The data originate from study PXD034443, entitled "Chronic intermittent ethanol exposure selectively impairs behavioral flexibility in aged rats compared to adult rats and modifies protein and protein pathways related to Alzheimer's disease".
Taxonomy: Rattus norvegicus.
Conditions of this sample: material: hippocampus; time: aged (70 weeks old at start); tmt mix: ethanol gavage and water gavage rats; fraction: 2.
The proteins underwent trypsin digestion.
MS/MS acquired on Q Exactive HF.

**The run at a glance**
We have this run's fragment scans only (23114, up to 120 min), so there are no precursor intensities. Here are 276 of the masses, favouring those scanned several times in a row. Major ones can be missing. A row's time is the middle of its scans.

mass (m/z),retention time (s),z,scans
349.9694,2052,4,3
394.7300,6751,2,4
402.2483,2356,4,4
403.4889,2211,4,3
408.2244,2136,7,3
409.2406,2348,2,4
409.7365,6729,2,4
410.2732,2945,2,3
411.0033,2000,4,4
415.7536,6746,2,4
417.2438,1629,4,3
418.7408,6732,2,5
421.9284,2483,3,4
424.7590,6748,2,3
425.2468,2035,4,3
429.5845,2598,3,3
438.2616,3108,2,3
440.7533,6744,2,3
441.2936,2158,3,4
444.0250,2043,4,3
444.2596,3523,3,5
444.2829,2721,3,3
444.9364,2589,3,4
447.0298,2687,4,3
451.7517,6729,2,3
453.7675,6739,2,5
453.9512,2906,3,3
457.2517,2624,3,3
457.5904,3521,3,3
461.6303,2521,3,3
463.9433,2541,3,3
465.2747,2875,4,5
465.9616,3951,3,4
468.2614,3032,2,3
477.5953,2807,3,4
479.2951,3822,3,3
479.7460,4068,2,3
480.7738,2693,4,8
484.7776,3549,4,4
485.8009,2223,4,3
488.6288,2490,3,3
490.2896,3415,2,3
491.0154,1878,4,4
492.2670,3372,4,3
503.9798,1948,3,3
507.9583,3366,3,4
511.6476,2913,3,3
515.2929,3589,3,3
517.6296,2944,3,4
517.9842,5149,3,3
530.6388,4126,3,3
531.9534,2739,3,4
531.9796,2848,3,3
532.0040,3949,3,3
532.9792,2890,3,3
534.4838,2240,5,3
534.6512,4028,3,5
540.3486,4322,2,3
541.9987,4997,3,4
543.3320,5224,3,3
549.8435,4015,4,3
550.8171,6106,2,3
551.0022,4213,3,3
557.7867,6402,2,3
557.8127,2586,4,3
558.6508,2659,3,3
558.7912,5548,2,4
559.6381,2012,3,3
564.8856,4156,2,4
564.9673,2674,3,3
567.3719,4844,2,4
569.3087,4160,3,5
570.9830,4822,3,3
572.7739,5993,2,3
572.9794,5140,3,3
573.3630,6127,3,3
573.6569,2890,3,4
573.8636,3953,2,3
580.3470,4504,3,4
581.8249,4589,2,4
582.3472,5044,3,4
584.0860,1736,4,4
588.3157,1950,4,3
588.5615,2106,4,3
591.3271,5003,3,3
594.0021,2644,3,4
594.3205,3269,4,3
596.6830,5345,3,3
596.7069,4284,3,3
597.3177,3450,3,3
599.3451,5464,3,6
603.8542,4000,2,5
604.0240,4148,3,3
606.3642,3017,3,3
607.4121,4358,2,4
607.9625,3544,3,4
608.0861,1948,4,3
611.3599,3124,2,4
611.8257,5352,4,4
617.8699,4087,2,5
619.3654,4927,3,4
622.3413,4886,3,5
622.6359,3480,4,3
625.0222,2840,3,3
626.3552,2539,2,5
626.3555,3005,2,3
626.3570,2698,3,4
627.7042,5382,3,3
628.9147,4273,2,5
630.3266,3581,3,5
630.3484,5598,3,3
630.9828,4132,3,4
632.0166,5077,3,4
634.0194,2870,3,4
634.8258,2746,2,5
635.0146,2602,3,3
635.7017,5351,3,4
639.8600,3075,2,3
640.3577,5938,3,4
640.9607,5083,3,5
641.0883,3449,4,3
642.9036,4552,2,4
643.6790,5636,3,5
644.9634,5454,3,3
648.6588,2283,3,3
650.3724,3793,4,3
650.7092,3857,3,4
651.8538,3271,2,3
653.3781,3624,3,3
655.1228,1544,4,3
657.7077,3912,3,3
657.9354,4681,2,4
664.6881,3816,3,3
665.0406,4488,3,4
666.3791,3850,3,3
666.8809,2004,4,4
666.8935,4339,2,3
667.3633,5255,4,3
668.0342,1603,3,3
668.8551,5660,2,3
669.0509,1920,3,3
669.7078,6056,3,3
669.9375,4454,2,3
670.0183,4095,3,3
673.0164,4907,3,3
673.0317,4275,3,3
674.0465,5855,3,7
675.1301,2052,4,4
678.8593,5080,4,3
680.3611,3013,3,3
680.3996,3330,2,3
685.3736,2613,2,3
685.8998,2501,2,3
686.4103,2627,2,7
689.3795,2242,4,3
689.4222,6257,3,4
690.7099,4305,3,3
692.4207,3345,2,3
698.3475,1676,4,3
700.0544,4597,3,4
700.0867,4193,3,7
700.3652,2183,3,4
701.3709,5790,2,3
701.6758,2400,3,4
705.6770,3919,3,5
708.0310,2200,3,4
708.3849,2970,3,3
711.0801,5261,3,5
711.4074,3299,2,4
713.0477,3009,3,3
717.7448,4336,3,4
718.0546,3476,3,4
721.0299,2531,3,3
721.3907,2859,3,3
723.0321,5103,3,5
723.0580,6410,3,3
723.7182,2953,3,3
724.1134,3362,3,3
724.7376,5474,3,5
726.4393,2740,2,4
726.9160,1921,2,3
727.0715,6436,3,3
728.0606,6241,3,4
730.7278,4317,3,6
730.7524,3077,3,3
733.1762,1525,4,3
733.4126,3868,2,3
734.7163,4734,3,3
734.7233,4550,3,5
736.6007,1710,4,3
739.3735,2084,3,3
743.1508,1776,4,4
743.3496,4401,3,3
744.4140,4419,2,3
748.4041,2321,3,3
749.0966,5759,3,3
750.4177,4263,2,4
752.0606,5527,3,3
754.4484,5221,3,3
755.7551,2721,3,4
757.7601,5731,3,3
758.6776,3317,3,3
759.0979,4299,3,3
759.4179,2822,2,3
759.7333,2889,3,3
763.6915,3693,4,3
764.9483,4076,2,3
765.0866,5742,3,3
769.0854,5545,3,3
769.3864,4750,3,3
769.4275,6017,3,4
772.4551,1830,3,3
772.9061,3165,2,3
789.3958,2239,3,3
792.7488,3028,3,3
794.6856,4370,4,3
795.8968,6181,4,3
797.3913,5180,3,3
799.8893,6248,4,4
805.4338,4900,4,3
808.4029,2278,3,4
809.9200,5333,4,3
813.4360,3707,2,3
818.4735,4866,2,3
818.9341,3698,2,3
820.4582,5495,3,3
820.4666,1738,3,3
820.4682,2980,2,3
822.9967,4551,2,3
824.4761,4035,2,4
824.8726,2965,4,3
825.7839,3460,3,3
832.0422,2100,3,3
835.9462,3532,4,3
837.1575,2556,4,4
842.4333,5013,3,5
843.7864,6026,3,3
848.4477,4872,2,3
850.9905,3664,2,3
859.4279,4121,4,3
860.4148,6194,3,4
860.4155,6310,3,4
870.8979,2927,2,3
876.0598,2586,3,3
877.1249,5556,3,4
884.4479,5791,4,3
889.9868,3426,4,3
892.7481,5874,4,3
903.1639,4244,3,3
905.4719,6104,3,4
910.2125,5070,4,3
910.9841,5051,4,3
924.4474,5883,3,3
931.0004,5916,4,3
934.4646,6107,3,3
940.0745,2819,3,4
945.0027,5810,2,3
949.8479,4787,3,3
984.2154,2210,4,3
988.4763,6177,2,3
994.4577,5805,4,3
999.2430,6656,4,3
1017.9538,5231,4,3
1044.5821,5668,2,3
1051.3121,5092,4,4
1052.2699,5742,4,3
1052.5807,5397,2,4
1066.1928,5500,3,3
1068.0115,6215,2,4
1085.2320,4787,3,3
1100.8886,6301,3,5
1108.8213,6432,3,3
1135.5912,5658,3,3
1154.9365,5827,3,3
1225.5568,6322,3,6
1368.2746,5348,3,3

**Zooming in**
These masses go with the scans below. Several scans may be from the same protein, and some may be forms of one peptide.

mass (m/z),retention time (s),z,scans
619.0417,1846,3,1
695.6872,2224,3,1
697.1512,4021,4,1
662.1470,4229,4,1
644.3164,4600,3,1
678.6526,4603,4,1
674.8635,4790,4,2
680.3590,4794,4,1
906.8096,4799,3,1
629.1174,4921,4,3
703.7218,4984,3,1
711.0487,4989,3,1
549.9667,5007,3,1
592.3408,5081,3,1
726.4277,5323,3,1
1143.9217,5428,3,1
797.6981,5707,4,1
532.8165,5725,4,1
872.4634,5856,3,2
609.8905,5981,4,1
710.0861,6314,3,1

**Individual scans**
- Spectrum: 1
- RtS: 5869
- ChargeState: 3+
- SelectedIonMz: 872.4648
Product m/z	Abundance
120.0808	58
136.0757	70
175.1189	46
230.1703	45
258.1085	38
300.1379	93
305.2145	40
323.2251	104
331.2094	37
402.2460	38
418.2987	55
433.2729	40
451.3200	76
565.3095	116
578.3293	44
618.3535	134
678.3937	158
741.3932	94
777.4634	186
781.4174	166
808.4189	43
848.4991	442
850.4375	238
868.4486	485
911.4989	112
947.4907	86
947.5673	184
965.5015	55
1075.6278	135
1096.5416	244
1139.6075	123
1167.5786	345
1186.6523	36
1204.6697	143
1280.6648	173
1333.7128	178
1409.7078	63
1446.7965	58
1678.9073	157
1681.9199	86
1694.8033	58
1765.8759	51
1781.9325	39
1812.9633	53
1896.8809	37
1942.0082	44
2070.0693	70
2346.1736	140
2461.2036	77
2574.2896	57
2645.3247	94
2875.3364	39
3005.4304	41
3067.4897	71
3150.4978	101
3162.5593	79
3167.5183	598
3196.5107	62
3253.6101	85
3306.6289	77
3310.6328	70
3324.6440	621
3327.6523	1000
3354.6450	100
Matched peaks: none
Peptide call: not identified

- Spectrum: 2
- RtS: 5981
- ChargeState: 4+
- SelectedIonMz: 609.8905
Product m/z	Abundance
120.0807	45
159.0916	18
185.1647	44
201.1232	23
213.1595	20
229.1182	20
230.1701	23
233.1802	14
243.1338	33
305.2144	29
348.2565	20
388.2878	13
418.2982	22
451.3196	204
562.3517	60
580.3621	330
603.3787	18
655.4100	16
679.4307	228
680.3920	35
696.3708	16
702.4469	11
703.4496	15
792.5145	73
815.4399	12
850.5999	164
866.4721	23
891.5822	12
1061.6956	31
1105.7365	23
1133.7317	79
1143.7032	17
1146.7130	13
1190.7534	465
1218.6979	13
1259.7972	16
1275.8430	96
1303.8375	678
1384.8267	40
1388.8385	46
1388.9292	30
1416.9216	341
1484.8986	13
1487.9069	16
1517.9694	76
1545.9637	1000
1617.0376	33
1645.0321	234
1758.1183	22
Matched peaks: b8 (1545.9637); b6 (1303.8375); b5 (1190.7534); b7 (1416.9216); y2 (580.3621); b9 (1645.0321); y3 (679.4307); y1 (451.3196); b2 (850.5999); a6 (1275.8430); b4 (1133.7317); a8 (1517.9694); y4 (792.5145); y2-H2O (562.3517); internal VL-CO (185.1647); internal LE (243.1338); a9 (1617.0376); a7 (1388.9292); whole tag (305.2144); a4 (1105.7365); internal EV-CO (201.1232); b10 (1758.1183); b1 (418.2982); internal VL (213.1595); internal EV (229.1182); immonium W (159.0916); internal PWGLLE (696.3708); y5 (891.5822)
Peptide call: [+304.2071]-LK[+304.2071]PWGLLEVLVEK[+304.2071]
Confidence: very strong

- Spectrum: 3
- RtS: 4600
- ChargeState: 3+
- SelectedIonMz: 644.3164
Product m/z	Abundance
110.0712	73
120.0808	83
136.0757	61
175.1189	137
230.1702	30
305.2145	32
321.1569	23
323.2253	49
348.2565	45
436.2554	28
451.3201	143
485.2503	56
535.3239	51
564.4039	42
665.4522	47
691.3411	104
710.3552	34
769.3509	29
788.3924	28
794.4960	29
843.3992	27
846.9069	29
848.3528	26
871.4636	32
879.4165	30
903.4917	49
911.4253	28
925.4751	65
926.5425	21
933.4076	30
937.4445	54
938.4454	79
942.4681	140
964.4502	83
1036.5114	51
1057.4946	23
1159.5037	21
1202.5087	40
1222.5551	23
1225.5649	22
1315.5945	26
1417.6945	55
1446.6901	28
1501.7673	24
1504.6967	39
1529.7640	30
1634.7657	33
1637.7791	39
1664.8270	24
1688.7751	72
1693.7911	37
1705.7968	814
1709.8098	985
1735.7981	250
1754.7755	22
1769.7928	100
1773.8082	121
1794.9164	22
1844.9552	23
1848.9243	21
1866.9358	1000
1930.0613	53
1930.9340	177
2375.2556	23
Matched peaks: precursor (1930.9340); y8 (942.4681); y1 (175.1189); immonium F (120.0808); b6-CH4SO (925.4751); immonium Y (136.0757); y3 (485.2503); b2 (535.3239); whole tag (305.2145); b12-CH4SO (1529.7640); b11 (1446.6901); b1 (436.2554); y7 (843.3992); y2-NH3 (321.1569)
Peptide call: [+304.2071]-MVIGM[+15.9949]DVAASEFYR and a sodium ion in place of a proton (+21.982 Da), position not fixed by the fragments
Confidence: weak

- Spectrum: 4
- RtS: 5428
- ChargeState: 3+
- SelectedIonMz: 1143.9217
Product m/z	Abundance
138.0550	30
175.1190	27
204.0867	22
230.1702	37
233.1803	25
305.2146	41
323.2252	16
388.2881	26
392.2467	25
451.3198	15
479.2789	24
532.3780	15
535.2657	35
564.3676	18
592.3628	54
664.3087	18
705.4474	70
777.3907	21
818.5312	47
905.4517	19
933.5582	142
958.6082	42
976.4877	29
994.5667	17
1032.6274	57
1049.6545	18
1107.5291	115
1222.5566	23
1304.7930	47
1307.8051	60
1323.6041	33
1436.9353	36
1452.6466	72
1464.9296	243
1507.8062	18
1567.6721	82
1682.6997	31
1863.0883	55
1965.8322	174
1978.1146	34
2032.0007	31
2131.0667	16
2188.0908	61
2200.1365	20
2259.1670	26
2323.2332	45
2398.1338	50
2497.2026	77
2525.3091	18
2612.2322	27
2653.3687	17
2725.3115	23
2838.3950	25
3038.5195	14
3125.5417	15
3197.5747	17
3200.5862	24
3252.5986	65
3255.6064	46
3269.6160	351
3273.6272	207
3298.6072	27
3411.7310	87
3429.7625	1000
Matched peaks: precursor (3429.7625); b8 (1464.9296); y16 (1965.8322); b6 (933.5582); y9 (1107.5291); y13 (1567.6721); y18 (2497.2026); y12 (1452.6466); b4 (705.4474); b7 (1032.6274); b11 (1863.0883); b3 (592.3628); y17 (2398.1338); b5 (818.5312); b15 (2323.2332); whole tag (305.2146); a8 (1436.9353); y4 (535.2657); b12 (1978.1146); y11 (1323.6041); y14 (1682.6997); y8 (976.4877); y19 (2612.2322); y1 (175.1190); b1 (392.2467); y21 (2838.3950); b2 (479.2789); y20 (2725.3115); y10 (1222.5566); y6 (777.3907); y7 (905.4517); a3 (564.3676); b17 (2525.3091); y5 (664.3087); b18 (2653.3687); internal VK[+304.2071] (532.3780); y23 (3038.5195)
Peptide call: [+304.2071]-SSILLDVK[+304.2071]PWDDETDMAQLETC[+57.0215]VR
Confidence: very strong

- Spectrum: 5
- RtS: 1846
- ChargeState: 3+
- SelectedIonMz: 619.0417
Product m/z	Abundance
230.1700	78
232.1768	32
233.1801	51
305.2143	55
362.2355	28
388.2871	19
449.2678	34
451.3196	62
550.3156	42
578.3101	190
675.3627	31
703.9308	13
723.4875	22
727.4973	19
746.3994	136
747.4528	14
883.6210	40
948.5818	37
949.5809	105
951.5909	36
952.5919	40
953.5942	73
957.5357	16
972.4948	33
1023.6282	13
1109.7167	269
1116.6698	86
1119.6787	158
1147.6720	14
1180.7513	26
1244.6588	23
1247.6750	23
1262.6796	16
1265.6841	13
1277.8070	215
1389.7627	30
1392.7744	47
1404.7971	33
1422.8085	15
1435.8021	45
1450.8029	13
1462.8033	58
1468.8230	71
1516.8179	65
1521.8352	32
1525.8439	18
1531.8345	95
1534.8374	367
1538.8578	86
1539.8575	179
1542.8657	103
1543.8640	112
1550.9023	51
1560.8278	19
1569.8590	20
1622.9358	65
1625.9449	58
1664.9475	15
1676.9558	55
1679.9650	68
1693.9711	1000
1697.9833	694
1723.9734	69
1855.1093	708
Matched peaks: precursor (1855.1093); y4 (1109.7167); y6 (1277.8070); b3 (578.3101); b5 (746.3994); y1 (451.3196); whole tag (305.2143); a3 (550.3156); y2 (883.6210); b2 (449.2678); b8 (1404.7971); b7 (972.4948); b4 (675.3627); b1 (362.2355); y5 (1180.7513); y7++ (703.9308)
Peptide call: [+304.2071]-GSEPAPEK[+304.2071]K[+304.2071]
Confidence: very strong

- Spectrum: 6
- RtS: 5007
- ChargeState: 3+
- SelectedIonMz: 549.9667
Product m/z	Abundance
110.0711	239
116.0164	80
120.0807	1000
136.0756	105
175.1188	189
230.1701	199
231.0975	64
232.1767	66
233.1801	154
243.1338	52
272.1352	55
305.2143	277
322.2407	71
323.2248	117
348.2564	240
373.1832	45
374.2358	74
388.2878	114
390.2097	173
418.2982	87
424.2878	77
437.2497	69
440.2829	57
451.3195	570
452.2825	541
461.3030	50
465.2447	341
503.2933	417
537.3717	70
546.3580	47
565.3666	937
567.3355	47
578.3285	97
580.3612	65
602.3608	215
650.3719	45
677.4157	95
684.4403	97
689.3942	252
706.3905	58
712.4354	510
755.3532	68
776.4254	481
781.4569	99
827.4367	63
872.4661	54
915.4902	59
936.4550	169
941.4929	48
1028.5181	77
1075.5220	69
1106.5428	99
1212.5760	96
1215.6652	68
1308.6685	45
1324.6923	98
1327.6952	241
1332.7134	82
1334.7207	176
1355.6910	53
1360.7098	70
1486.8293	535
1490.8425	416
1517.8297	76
Matched peaks: immonium F (120.0807); b2 (565.3666); b1 (452.2825); b3 (712.4354); y7 (776.4254); y4 (503.2933); whole tag (305.2143); y6 (689.3942); y5 (602.3608); y1 (175.1188); y3 (390.2097); y8 (936.4550); a3 (684.4403); a1 (424.2878); b6-H2O (1028.5181); a2 (537.3717); y2-NH3 (272.1352); b4 (872.4661); b5-H2O (941.4929); y3-NH3 (373.1832)
Peptide call: [+304.2071]-FLFC[+57.0215]SSVLTNR
Confidence: very strong

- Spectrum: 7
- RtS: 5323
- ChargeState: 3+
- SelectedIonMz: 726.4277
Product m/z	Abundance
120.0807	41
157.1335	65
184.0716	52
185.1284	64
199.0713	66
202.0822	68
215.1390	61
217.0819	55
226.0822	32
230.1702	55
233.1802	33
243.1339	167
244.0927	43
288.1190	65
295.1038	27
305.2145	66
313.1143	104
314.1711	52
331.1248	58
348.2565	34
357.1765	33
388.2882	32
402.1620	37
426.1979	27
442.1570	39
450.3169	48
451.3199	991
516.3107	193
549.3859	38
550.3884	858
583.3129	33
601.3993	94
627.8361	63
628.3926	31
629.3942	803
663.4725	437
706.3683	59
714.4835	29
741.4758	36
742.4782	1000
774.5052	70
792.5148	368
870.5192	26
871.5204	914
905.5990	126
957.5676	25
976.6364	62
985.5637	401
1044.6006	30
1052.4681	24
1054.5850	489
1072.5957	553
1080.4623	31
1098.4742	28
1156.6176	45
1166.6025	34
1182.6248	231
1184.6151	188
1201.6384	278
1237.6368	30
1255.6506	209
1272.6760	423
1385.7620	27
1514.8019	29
Matched peaks: b4 (742.4782); y1 (451.3199); b5 (871.5204); y2 (550.3884); b3 (629.3942); b7 (1072.5957); b7-H2O (1054.5850); y3 (663.4725); b9 (1272.6760); b6 (985.5637); y4 (792.5148); b8 (1201.6384); b9-NH3 (1255.6506); b2 (516.3107); b8-NH3 (1184.6151); internal LE (243.1339); y5 (905.5990); internal ENS-H2O (313.1143); a3 (601.3993); y4-H2O (774.5052); internal NS (202.0822); internal SE-H2O (199.0713); whole tag (305.2145); internal AL-CO (157.1335); internal SEA (288.1190); internal AL (185.1284); y6 (976.6364); internal LE-CO (215.1390); internal ENS (331.1248); internal SE (217.0819); internal NS-H2O (184.0716); internal EAL (314.1711); internal EN (244.0927); internal NSEA (402.1620); internal LEN (357.1765); internal EN-H2O (226.0822); a7 (1044.6006); b11 (1514.8019); a4 (714.4835); b10 (1385.7620); a6 (957.5676)
Peptide call: [+304.2071]-PNILENSEALELVK[+304.2071]
Confidence: very strong

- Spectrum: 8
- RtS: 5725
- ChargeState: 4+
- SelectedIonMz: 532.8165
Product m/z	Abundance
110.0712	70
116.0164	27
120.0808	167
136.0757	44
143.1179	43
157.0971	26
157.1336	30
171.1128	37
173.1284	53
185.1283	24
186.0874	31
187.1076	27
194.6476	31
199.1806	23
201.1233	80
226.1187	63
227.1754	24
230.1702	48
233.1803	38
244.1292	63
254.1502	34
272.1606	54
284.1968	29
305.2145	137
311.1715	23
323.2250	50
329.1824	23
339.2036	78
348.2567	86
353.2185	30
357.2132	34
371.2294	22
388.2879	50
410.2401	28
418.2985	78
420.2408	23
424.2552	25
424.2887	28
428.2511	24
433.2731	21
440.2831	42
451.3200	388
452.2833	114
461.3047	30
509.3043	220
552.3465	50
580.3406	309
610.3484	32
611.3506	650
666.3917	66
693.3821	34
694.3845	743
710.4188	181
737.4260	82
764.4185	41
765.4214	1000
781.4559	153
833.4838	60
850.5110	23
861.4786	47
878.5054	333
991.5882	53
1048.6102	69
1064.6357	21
Matched peaks: b5 (765.4214); b4 (694.3845); y2 (611.3506); y1 (451.3200); b6 (878.5054); b3 (580.3406); b2 (509.3043); y3 (710.4188); immonium F (120.0808); y4 (781.4559); whole tag (305.2145); b1 (452.2833); a5 (737.4260); internal SL (201.1233); b8 (1048.6102); a4 (666.3917); internal GVS-H2O (226.1187); internal GVS (244.1292); internal SLA (272.1606); b7 (991.5882); internal SL-CO (173.1284); a3 (552.3465); b6-NH3 (861.4786); internal LG-CO (143.1179); internal LG (171.1128); internal LGVS (357.2132); internal SLA-H2O (254.1502); internal AN (186.0874); internal AI-CO (157.1336); internal ILG (284.1968); a1 (424.2887); internal VS (187.1076); internal GV (157.0971); internal AI (185.1283); internal IL (227.1754); internal IL-CO (199.1806); a6 (850.5110); internal VSLA (371.2294)
Peptide call: [+304.2071]-FGANAILGVSLAVC[+57.0215]K[+304.2071]
Confidence: very strong

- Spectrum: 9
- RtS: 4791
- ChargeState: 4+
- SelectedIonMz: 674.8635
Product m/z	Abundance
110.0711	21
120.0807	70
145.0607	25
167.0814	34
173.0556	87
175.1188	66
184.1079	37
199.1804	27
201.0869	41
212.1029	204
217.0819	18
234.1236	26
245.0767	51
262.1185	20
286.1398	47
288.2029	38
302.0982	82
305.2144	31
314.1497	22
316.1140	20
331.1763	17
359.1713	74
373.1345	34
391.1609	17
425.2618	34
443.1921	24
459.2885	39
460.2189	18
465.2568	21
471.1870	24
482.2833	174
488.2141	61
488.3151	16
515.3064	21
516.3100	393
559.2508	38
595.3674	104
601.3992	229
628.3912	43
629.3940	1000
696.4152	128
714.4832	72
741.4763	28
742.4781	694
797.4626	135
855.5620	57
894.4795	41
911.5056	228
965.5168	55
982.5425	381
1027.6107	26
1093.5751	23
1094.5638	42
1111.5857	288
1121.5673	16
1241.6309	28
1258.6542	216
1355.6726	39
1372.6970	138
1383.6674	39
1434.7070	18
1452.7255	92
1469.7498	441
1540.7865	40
Matched peaks: b4 (629.3940); b5 (742.4781); y13 (1469.7498); b3 (516.3100); y9 (982.5425); y10 (1111.5857); a4 (601.3992); y8 (911.5056); y11 (1258.6542); internal PN (212.1029); y4 (482.2833); y12 (1372.6970); y7 (797.4626); y6 (696.4152); y5 (595.3674); y13-NH3 (1452.7255); internal GD (173.0556); internal GDE (302.0982); internal PNF (359.1713); a5 (714.4832); immonium F (120.0807); y1 (175.1188); internal PNFE (488.2141); b6 (855.5620); y9-NH3 (965.5168); internal DE (245.0767); internal LGD (286.1398); y10-NH3 (1094.5638); y8-NH3 (894.4795); internal EA (201.0869); y14 (1540.7865); y12-NH3 (1355.6726); b2 (459.2885); internal PNFEA (559.2508); y2 (288.2029); internal PN-CO (184.1079); internal GDEA (373.1345); y3 (425.2618); whole tag (305.2144); y11-NH3 (1241.6309); internal NF-CO (234.1236); b8 (1027.6107); internal GD-CO (145.0607); y10-H2O (1093.5751); y4-NH3 (465.2568); immonium H (110.0711); internal NF (262.1185); internal DEA (316.1140); internal DE-CO (217.0819); internal NFE (391.1609); a3 (488.3151)
Peptide call: [+304.2071]-PGGLLLGDEAPNFEANTTIGHIR
Confidence: very strong

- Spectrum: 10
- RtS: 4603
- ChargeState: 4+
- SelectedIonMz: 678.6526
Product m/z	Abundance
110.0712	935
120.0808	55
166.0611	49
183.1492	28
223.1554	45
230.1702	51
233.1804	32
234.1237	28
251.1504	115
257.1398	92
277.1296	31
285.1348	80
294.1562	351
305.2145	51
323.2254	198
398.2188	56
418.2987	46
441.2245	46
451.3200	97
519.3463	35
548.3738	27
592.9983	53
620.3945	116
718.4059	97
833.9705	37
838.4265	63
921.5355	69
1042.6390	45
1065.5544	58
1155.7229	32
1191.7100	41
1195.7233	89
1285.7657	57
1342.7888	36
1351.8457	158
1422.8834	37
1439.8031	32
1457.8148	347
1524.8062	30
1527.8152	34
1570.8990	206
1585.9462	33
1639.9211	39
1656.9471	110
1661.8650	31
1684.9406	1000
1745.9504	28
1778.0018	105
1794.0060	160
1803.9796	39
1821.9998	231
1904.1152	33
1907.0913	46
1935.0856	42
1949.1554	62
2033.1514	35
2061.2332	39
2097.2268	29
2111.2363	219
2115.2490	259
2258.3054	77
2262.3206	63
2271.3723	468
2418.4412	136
Matched peaks: none
Peptide call: unidentified

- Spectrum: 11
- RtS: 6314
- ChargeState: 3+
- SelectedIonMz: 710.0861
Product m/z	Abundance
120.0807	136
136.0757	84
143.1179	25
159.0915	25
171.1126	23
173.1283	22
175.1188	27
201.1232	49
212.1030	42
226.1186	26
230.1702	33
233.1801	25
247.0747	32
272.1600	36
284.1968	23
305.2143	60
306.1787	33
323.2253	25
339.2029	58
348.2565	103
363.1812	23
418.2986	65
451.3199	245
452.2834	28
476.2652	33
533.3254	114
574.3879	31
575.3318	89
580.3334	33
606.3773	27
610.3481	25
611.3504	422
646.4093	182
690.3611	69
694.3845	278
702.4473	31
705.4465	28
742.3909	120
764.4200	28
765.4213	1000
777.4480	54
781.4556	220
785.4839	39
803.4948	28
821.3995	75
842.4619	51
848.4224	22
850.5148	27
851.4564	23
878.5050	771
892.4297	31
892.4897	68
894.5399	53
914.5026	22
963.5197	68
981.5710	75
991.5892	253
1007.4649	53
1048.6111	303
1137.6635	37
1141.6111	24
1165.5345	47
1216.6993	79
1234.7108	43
The same neutral mass as scan 8, in a different charge state, but 10 min later. The peaks in common include scan 8's b4, b5, b6, b7, b8, y1, y2 and y4.
Matched peaks: b5 (765.4213); b6 (878.5050); y2 (611.3504); b8 (1048.6111); b4 (694.3845); b7 (991.5892); y1 (451.3199); y4 (781.4556); immonium F (120.0807); b10-H2O (1216.6993); y6 (981.5710); whole tag (305.2143); y5 (894.5399); internal SL (201.1232); b10 (1234.7108); y8 (1137.6635); internal SLA (272.1600); y2++ (306.1787); b1 (452.2834); a6 (850.5148); internal LG-CO (143.1179); internal ILG (284.1968); internal LG (171.1126); internal SL-CO (173.1283)
Peptide call: [+304.2071]-FGANAILGVSLAVC[+57.0215]K[+304.2071]
Confidence: very strong
Further peaks fit a co-eluting peptide: [+304.2071]-LDLMDAGTDAMDVLMGR (3+, m/z 710.02): y1 (175.1188); y3 (363.1812); y4 (476.2652); b2 (533.3254); y5 (575.3318); b3 (646.4093); y6 (690.3611); b4 (777.4480); y7 (821.3995); b6 (963.5197); y9 (1007.4649); y11 (1165.5345)

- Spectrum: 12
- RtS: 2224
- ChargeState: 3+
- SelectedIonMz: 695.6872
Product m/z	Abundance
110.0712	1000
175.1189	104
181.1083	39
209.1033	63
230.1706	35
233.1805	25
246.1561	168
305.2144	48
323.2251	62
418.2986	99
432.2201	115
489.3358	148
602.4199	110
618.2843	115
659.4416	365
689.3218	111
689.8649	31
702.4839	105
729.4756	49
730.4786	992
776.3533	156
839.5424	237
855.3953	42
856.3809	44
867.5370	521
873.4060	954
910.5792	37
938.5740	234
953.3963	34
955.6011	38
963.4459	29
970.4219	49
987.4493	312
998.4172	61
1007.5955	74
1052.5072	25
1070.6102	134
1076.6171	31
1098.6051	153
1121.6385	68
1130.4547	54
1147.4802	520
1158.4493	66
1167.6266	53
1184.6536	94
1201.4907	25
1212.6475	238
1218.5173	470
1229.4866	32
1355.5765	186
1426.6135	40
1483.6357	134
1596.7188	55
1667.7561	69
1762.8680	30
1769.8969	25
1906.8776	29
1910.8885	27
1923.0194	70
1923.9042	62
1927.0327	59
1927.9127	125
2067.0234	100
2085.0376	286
Matched peaks: immonium H (110.0712); b5 (730.4786); y9 (873.4060); b6 (867.5370); y11 (1147.4802); y12 (1218.5173); b4 (659.4416); y10 (987.4493); precursor (2085.0376); b9 (1212.6475); a6 (839.5424); b7 (938.5740); y13 (1355.5765); y2 (246.1561); y8 (776.3533); b8 (1098.6051); b2 (489.3358); a8 (1070.6102); y15 (1483.6357); y6 (618.2843); y4 (432.2201); y7 (689.3218); b3 (602.4199); a5 (702.4839); y1 (175.1189); b1 (418.2986); a9 (1184.6536); y17 (1667.7561); internal AH (209.1033); y16 (1596.7188); y11-NH3 (1130.4547); y10-NH3 (970.4219); whole tag (305.2144); y9-NH3 (856.3809); y9-H2O (855.3953); y14 (1426.6135); internal AH-CO (181.1083); a7 (910.5792); b11-H2O++ (689.8649); y12-NH3 (1201.4907)
Peptide call: [+304.2071]-LAIGAHAC[+57.0215]NPSAGEGEAR
Confidence: very strong

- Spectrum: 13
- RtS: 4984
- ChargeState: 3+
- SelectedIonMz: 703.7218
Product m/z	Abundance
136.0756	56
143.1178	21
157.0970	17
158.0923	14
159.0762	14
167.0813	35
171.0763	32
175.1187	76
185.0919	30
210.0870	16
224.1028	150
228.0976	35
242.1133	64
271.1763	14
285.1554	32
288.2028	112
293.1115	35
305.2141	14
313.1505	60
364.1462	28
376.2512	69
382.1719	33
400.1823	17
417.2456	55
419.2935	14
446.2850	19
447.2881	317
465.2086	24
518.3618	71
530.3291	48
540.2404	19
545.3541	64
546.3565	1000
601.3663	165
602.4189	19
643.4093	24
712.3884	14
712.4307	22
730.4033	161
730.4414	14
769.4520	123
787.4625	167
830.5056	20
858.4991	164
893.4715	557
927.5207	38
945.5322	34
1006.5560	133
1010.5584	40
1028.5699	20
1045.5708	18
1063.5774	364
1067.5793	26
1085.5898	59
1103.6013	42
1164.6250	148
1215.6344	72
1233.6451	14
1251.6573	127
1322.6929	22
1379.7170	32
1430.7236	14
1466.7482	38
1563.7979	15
Matched peaks: b3 (546.3565); y7 (893.4715); y9 (1063.5774); b2 (447.2881); b6 (787.4625); y5 (601.3663); b7 (858.4991); y6 (730.4033); internal PSG-H2O (224.1028); y10 (1164.6250); y8 (1006.5560); y11 (1251.6573); b6-H2O (769.4520); y2 (288.2028); y1 (175.1187); a3 (518.3618); b1 (376.2512); internal PSG (242.1133); internal PSGA (313.1505); b10-H2O (1085.5898); immonium Y (136.0756); y3 (417.2456); y4 (530.3291); b10 (1103.6013); b8-H2O (927.5207); y14 (1466.7482); internal PS-H2O (167.0813); internal YE (293.1115); b8 (945.5322); y13 (1379.7170); internal PS (185.0919); b4 (643.4093); y12 (1322.6929); b5-H2O (712.4307); a7 (830.5056); b9-H2O (1028.5699); y9-H2O (1045.5708); internal PSGAS (400.1823); internal PS-CO (157.0970); y15 (1563.7979); b5 (730.4414); a2 (419.2935); internal AS (159.0762); whole tag (305.2141); y2-NH3 (271.1763); y11-H2O (1233.6451); y1-NH3 (158.0923)
Peptide call: [+304.2071]-AAVPSGASTGIYEALELR
Confidence: very strong

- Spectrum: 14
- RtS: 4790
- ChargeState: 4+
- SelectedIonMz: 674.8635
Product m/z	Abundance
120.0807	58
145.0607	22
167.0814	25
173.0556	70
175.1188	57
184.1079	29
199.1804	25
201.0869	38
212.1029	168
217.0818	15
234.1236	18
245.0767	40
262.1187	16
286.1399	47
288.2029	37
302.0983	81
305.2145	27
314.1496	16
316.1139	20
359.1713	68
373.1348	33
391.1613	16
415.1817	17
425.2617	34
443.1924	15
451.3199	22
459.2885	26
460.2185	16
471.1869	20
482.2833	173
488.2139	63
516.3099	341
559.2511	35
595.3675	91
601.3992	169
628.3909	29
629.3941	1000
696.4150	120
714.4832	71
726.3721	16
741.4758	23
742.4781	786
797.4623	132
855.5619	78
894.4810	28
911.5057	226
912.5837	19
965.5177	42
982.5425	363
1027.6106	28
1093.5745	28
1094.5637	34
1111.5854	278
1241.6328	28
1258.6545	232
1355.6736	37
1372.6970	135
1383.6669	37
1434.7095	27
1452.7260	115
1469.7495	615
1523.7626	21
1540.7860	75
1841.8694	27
Same precursor as scan 9 and at about the same time. Shared peaks include that scan's y7, y8, y9, y10, y11, y12, y13 and y14.
Matched peaks: b4 (629.3941); b5 (742.4781); y13 (1469.7495); y9 (982.5425); b3 (516.3099); y10 (1111.5854); y11 (1258.6545); y8 (911.5057); y4 (482.2833); a4 (601.3992); internal PN (212.1029); y12 (1372.6970); y7 (797.4623); y6 (696.4150); y13-NH3 (1452.7260); y5 (595.3675); internal GDE (302.0983); b6 (855.5619); y14 (1540.7860); a5 (714.4832); internal GD (173.0556); internal PNF (359.1713); internal PNFE (488.2139); immonium F (120.0807); y1 (175.1188); internal LGD (286.1399); y9-NH3 (965.5177); internal DE (245.0767); internal EA (201.0869); y2 (288.2029); y12-NH3 (1355.6736); internal PNFEA (559.2511); y10-NH3 (1094.5637); y3 (425.2617); internal GDEA (373.1348); internal PN-CO (184.1079); y11-NH3 (1241.6328); y10-H2O (1093.5745); y8-NH3 (894.4810); b8 (1027.6106); y17 (1841.8694); whole tag (305.2145); b2 (459.2885); internal GD-CO (145.0607); y14-NH3 (1523.7626); internal DEA (316.1139); b7 (912.5837); internal NF-CO (234.1236); internal LGDE (415.1817); y13-H2O++ (726.3721); internal NFE (391.1613); internal NF (262.1187); internal DE-CO (217.0818)
Peptide call: [+304.2071]-PGGLLLGDEAPNFEANTTIGHIR
Confidence: very strong

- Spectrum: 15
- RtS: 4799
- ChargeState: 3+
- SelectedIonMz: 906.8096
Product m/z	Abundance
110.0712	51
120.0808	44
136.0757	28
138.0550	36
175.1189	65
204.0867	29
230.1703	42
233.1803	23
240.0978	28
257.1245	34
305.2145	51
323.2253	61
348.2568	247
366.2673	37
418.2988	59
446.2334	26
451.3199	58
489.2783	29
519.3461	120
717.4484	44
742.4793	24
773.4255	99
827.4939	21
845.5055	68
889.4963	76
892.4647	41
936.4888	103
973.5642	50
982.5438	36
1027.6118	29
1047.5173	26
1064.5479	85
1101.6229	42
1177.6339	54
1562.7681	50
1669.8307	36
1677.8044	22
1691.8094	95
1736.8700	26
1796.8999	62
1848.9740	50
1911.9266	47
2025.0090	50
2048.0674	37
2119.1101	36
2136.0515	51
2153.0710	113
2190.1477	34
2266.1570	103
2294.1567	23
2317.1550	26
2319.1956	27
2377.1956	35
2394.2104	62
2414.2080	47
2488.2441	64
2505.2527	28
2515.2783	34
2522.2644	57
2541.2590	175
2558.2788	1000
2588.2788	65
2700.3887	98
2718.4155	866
Matched peaks: precursor (2718.4155); a20 (2266.1570); y15 (1691.8094); y1 (175.1189); whole tag (305.2145); immonium H (110.0712); b21-NH3 (2414.2080); immonium F (120.0808); y9 (982.5438); b8 (1027.6118); y22 (2317.1550); b14 (1736.8700); b5 (742.4793); b20 (2294.1567)
Peptide call: [+304.2071]-PGGLLLGDEAPNFEANTTIGHIR and a sodium ion in place of a proton (+21.982 Da), position not fixed by the fragments
Confidence: weak

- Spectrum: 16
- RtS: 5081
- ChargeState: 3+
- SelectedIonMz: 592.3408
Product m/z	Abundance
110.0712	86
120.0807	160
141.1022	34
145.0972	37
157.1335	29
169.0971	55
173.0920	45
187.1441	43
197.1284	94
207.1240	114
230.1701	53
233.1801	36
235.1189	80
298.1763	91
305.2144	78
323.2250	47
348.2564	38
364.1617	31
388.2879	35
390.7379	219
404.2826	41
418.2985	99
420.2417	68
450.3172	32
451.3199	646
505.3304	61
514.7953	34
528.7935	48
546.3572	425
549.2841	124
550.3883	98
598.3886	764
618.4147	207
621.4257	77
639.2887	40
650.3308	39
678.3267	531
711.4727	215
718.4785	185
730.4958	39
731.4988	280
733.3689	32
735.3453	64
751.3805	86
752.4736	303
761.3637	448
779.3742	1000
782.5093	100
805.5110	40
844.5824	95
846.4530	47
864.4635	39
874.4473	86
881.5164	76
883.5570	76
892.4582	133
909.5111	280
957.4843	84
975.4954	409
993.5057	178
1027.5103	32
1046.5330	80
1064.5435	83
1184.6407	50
Matched peaks: b4 (779.3742); y2 (598.3886); y1 (451.3199); b3 (678.3267); b4-H2O (761.3637); b6-H2O (975.4954); y3 (711.4727); b6 (993.5057); immonium F (120.0807); b5 (892.4582); b2 (549.2841); y4 (782.5093); a4 (751.3805); b5-H2O (874.4473); b7 (1064.5435); b7-H2O (1046.5330); whole tag (305.2144); y5 (883.5570); b1 (420.2417); internal TA (173.0920); a3 (650.3308); a5 (864.4635); internal TA-CO (145.0972)
Peptide call: [+304.2071]-DEETITALFK[+304.2071]
Confidence: very strong

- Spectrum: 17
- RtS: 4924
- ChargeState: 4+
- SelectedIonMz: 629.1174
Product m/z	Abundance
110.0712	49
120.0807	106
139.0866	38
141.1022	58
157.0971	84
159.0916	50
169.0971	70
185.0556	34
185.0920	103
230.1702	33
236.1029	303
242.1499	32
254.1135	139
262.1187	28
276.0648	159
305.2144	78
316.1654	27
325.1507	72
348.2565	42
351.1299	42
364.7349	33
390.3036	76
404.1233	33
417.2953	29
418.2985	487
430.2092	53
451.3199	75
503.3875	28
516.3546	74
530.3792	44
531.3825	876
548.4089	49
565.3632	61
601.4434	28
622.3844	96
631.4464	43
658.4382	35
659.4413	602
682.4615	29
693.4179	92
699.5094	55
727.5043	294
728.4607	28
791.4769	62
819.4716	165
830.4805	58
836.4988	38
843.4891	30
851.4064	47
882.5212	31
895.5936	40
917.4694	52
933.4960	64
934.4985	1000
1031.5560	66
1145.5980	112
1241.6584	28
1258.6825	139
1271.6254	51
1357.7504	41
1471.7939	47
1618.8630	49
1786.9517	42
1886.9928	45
Matched peaks: b2 (531.3825); b1 (418.2985); b4 (727.5043); y10 (1258.6825); y9 (1145.5980); immonium F (120.0807); y3 (622.3844); y4 (693.4179); whole tag (305.2144); a1 (390.3036); y1 (451.3199); internal PA (169.0971); y8 (1031.5560); y2 (565.3632); internal PA-CO (141.1022); y5 (830.4805); a4 (699.5094); internal PAFN (430.2092); y13 (1618.8630); immonium H (110.0712); y12 (1471.7939); y15 (1786.9517); y11 (1357.7504); b6 (895.5936); y10-NH3 (1241.6584); internal FN (262.1187); a2 (503.3875); internal PAF (316.1654)
Peptide call: [+304.2071]-ILPVPAFNVINGGSHAGNK[+304.2071]
Confidence: very strong

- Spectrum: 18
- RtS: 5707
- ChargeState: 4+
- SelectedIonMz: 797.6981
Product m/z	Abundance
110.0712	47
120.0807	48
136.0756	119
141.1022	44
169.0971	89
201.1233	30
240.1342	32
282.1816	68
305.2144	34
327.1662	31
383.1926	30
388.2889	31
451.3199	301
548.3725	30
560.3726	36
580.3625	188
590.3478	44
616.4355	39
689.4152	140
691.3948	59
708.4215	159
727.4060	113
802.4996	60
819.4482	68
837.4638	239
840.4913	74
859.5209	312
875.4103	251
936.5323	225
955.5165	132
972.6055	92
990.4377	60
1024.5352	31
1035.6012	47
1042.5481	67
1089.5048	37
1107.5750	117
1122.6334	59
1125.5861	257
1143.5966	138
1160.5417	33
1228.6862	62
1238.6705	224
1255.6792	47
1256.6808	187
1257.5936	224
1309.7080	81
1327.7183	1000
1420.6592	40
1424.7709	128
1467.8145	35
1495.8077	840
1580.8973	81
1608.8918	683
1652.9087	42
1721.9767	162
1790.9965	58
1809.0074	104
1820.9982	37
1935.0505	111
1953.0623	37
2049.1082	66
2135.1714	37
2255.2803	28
Matched peaks: b10 (1327.7183); b12 (1495.8077); b13 (1608.8918); y1 (451.3199); b8-H2O (1125.5861); y4 (837.4638); y5 (936.5323); b9-H2O (1238.6705); y2 (580.3625); b9 (1256.6808); b14 (1721.9767); y3 (708.4215); b8 (1143.5966); b6 (955.5165); b11 (1424.7709); b4 (727.4060); b17-H2O (1935.0505); b15 (1809.0074); internal AP (169.0971); a13 (1580.8973); b10-H2O (1309.7080); b5 (840.4913); internal IAP (282.1816); y4-H2O (819.4482); b7 (1042.5481); b18-NH3 (2049.1082); a9 (1228.6862); y7 (1122.6334); y3-NH3 (691.3948); b15-H2O (1790.9965); immonium H (110.0712); y6 (1035.6012); b3 (590.3478); internal AP-CO (141.1022); b17 (1953.0623); b19-H2O (2135.1714); a12 (1467.8145); whole tag (305.2144); internal APA (240.1342); b7-H2O (1024.5352); internal IS (201.1233)
Peptide call: [+304.2071]-AVDHIN[+0.9840]STIAPALISSGLSVVEQEK[+304.2071]
Confidence: very strong

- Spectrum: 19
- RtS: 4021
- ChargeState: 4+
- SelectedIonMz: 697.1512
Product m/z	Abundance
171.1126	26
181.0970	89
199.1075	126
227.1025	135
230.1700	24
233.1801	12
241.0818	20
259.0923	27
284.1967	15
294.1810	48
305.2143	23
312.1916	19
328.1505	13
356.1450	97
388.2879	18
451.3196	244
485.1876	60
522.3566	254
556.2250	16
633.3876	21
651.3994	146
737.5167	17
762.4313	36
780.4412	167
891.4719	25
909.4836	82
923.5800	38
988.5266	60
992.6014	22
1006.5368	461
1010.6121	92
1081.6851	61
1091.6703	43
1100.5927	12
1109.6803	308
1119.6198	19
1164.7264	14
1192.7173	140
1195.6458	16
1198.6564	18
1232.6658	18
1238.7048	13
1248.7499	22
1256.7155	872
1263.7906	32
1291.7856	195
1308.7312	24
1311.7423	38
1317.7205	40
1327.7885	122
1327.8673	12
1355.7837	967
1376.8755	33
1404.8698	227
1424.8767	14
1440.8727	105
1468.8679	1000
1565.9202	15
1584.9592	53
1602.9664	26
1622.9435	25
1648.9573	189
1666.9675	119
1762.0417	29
Matched peaks: b8 (1468.8679); b7 (1355.7837); b6 (1256.7155); y6 (1006.5368); b5 (1109.6803); y2 (522.3566); y1 (451.3196); b8-CH4SO (1404.8698); b7-CH4SO (1291.7856); b10-H2O (1648.9573); y4 (780.4412); y3 (651.3994); b6-CH4SO (1192.7173); internal PE (227.1025); internal PT (199.1075); a7 (1327.7885); b10 (1666.9675); a8 (1440.8727); internal PEE (356.1450); b4 (1010.6121); internal PT-H2O (181.0970); y5 (909.4836); a5 (1081.6851); internal PEEE (485.1876); y6-H2O (988.5266); internal LPT-H2O (294.1810); b5-H2O (1091.6703); y9 (1317.7205); b3 (923.5800); y4-H2O (762.4313); b11-H2O (1762.0417); internal EE (259.0923); b10-CH4SO (1602.9664); internal PT-CO (171.1126); y5-H2O (891.4719); whole tag (305.2143); b4-H2O (992.6014); y3-H2O (633.3876); internal EE-H2O (241.0818); y7 (1119.6198); internal LPT (312.1916); b1 (737.5167); internal PEEEA (556.2250); b9 (1565.9202); b6-H2O (1238.7048)
Peptide call: [+304.2071]-K[+304.2071]GESVM[+15.9949]VLPTLPEEEAK[+304.2071]
Confidence: very strong

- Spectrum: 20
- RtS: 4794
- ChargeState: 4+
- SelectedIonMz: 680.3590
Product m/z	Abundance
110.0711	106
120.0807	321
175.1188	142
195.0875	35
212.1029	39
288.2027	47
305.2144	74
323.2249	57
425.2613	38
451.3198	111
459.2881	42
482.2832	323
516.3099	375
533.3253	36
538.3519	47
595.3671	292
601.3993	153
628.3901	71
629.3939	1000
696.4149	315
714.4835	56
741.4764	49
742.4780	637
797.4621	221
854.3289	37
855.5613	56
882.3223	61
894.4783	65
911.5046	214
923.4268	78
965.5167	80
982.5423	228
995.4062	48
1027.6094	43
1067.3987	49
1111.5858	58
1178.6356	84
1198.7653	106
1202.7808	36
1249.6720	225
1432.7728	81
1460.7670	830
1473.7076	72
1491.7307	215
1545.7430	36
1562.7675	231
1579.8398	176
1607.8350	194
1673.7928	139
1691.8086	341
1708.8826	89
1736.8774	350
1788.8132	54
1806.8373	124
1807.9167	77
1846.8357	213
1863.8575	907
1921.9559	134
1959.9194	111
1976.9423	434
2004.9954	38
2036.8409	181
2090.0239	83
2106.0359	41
Compared with scan 9, the neutral mass is about 21.98 Da heavier. Shared peaks include scan 9's y3, y4, y5, y6, y7, y8, y9 and y10.
Matched peaks: b4 (629.3939); y17 (1863.8575); b12 (1460.7670); b5 (742.4780); y18 (1976.9423); b3 (516.3099); b14 (1736.8774); y15 (1691.8086); y4 (482.2832); immonium F (120.0807); y6 (696.4149); y5 (595.3671); y9 (982.5423); b10 (1249.6720); y7 (797.4621); y8 (911.5046); y17-NH3 (1846.8357); b13 (1607.8350); a13 (1579.8398); a4 (601.3993); y1 (175.1188); y15-H2O (1673.7928); b16 (1921.9559); y16 (1806.8373); y18-NH3 (1959.9194); immonium H (110.0711); a14 (1708.8826); b9 (1178.6356); y19 (2090.0239); a12 (1432.7728); y9-NH3 (965.5167); y17-H2O++ (923.4268); b15 (1807.9167); whole tag (305.2144); y8-NH3 (894.4783); y10 (1111.5858); b6 (855.5613); a5 (714.4835); y16-H2O (1788.8132); y2 (288.2027); b8 (1027.6094); b2 (459.2881); b18-H2O (2106.0359); internal PN (212.1029); b17-H2O (2004.9954); y3 (425.2613); internal GH (195.0875)
Peptide call: [+304.2071]-PGGLLLGDEAPNFEANTTIGHIR + a sodium ion in place of a proton (+21.982 Da) (site open)
Confidence: strong

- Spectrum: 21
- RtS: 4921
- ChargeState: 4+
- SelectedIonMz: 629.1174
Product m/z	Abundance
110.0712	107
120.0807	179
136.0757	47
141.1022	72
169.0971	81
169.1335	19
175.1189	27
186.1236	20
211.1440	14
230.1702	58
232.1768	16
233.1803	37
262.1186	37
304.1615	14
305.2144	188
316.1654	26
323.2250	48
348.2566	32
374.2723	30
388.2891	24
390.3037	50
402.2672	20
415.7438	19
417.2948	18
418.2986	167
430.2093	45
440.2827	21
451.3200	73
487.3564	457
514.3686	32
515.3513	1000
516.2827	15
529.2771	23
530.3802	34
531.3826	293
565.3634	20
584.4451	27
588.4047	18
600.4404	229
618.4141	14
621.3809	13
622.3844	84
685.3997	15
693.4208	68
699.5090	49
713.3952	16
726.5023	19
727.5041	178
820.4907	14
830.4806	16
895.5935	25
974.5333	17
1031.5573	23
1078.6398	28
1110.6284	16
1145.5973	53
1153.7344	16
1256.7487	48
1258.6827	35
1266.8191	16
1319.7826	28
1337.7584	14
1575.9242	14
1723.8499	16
The same precursor as scan 17 and at about the same time. The peaks in common include scan 17's y1, y2, y3, y4, y5, y8, y9 and y10.
Matched peaks: b2 (531.3826); a3 (600.4404); whole tag (305.2144); immonium F (120.0807); b4 (727.5041); b1 (418.2986); immonium H (110.0712); y3 (622.3844); y1 (451.3200); y4 (693.4208); y9 (1145.5973); a1 (390.3037); a4 (699.5090); internal PAFN (430.2093); y10 (1258.6827); internal PAF (316.1654); b6 (895.5935); y8 (1031.5573); internal PAFNV (529.2771); y2 (565.3634); y5++ (415.7438); y7 (974.5333); y5 (830.4806); y8++ (516.2827)
Peptide call: [+304.2071]-ILPVPAFNVINGGSHAGNK[+304.2071]
Confidence: very strong

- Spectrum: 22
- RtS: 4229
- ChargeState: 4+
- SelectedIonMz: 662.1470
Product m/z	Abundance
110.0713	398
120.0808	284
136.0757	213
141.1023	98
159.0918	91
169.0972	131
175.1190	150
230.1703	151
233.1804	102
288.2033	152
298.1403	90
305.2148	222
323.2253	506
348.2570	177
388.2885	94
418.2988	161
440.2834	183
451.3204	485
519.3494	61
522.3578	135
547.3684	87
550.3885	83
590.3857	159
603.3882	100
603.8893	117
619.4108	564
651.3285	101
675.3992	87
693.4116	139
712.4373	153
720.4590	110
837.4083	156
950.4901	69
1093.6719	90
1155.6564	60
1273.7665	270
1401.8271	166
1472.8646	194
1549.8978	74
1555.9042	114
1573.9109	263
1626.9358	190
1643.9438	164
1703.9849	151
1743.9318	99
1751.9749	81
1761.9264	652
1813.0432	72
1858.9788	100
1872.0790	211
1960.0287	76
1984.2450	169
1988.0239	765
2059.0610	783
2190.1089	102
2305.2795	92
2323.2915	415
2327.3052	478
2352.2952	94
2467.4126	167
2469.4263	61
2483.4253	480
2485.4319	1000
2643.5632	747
Matched peaks: none
Peptide call: unknown

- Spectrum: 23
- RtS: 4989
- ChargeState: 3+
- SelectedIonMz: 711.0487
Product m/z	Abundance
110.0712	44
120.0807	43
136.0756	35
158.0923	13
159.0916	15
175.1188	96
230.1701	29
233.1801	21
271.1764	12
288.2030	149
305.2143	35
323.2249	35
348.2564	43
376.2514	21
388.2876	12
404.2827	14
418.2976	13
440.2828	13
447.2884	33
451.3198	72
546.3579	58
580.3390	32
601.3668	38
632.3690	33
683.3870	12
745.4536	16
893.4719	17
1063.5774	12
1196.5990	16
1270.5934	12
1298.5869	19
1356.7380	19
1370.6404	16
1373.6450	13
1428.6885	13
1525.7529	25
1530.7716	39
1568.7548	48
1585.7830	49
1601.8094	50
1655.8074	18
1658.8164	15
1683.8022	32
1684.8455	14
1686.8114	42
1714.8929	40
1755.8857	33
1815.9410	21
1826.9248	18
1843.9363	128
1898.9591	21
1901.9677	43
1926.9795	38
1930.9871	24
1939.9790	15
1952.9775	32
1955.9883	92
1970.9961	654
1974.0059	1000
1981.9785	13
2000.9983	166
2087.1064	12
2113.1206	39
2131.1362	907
Matched peaks: none
Peptide call: none found

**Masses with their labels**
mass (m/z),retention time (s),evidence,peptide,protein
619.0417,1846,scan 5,[+304.2071]-GSEPAPEK[+304.2071]K[+304.2071],Smap2
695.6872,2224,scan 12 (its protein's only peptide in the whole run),[+304.2071]-LAIGAHAC[+57.0215]NPSAGEGEAR,Ten1 (rests on one peptide)
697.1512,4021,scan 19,[+304.2071]-K[+304.2071]GESVM[+15.9949]VLPTLPEEEAK[+304.2071],Prdx6
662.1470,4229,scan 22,unknown,-
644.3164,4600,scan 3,"[+304.2071]-MVIGM[+15.9949]DVAASEFYR, carrying a sodium ion in place of a proton (+21.982 Da) at an undetermined site (only a guess)","Eno2, if the peptide is right"
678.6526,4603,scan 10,unknown,-
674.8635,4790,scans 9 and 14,[+304.2071]-PGGLLLGDEAPNFEANTTIGHIR,Prdx6
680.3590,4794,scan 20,[+304.2071]-PGGLLLGDEAPNFEANTTIGHIR with a sodium ion in place of a proton (+21.982 Da); the site is not settled,Prdx6
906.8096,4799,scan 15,[+304.2071]-PGGLLLGDEAPNFEANTTIGHIR with a sodium ion in place of a proton (+21.982 Da); the site is not settled (only a guess),"Prdx6, if the peptide is right"
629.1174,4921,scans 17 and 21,[+304.2071]-ILPVPAFNVINGGSHAGNK[+304.2071],Eno2 (or a close relative)
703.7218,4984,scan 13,[+304.2071]-AAVPSGASTGIYEALELR,Eno2 (or a close relative)
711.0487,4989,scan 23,unknown,-
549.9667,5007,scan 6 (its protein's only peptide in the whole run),[+304.2071]-FLFC[+57.0215]SSVLTNR,Ganc (rests on one peptide)
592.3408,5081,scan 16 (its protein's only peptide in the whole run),[+304.2071]-DEETITALFK[+304.2071],Clcn2 (rests on one peptide)
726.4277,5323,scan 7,[+304.2071]-PNILENSEALELVK[+304.2071],Eno2
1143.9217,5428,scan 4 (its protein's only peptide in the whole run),[+304.2071]-SSILLDVK[+304.2071]PWDDETDMAQLETC[+57.0215]VR,Eef1d (rests on one peptide)
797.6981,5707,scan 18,[+304.2071]-AVDHIN[+0.9840]STIAPALISSGLSVVEQEK[+304.2071],Eno2
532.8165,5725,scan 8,[+304.2071]-FGANAILGVSLAVC[+57.0215]K[+304.2071],Eno2 (or a close relative)
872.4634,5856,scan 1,unknown,-
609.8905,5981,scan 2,[+304.2071]-LK[+304.2071]PWGLLEVLVEK[+304.2071],Srpk1
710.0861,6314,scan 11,[+304.2071]-FGANAILGVSLAVC[+57.0215]K[+304.2071],Eno2 (or a close relative)

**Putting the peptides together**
- Scans 7, 8, 11, 13, 17, 18 and 21: 5 peptides of Gamma-enolase (Eno2, P07323). These scans cover residues 33-50, 65-89, 106-120, 144-162 and 215-228 of its 434 residues. 3 of the peptides could also come from a close relative. Scan 3 may belong here too.
- Scans 9, 14, 19 and 20: 2 peptides of Peroxiredoxin-6 (Prdx6, O35244). These scans cover residues 2-24 and 183-199 of its 224 residues. Scan 15 may belong here too.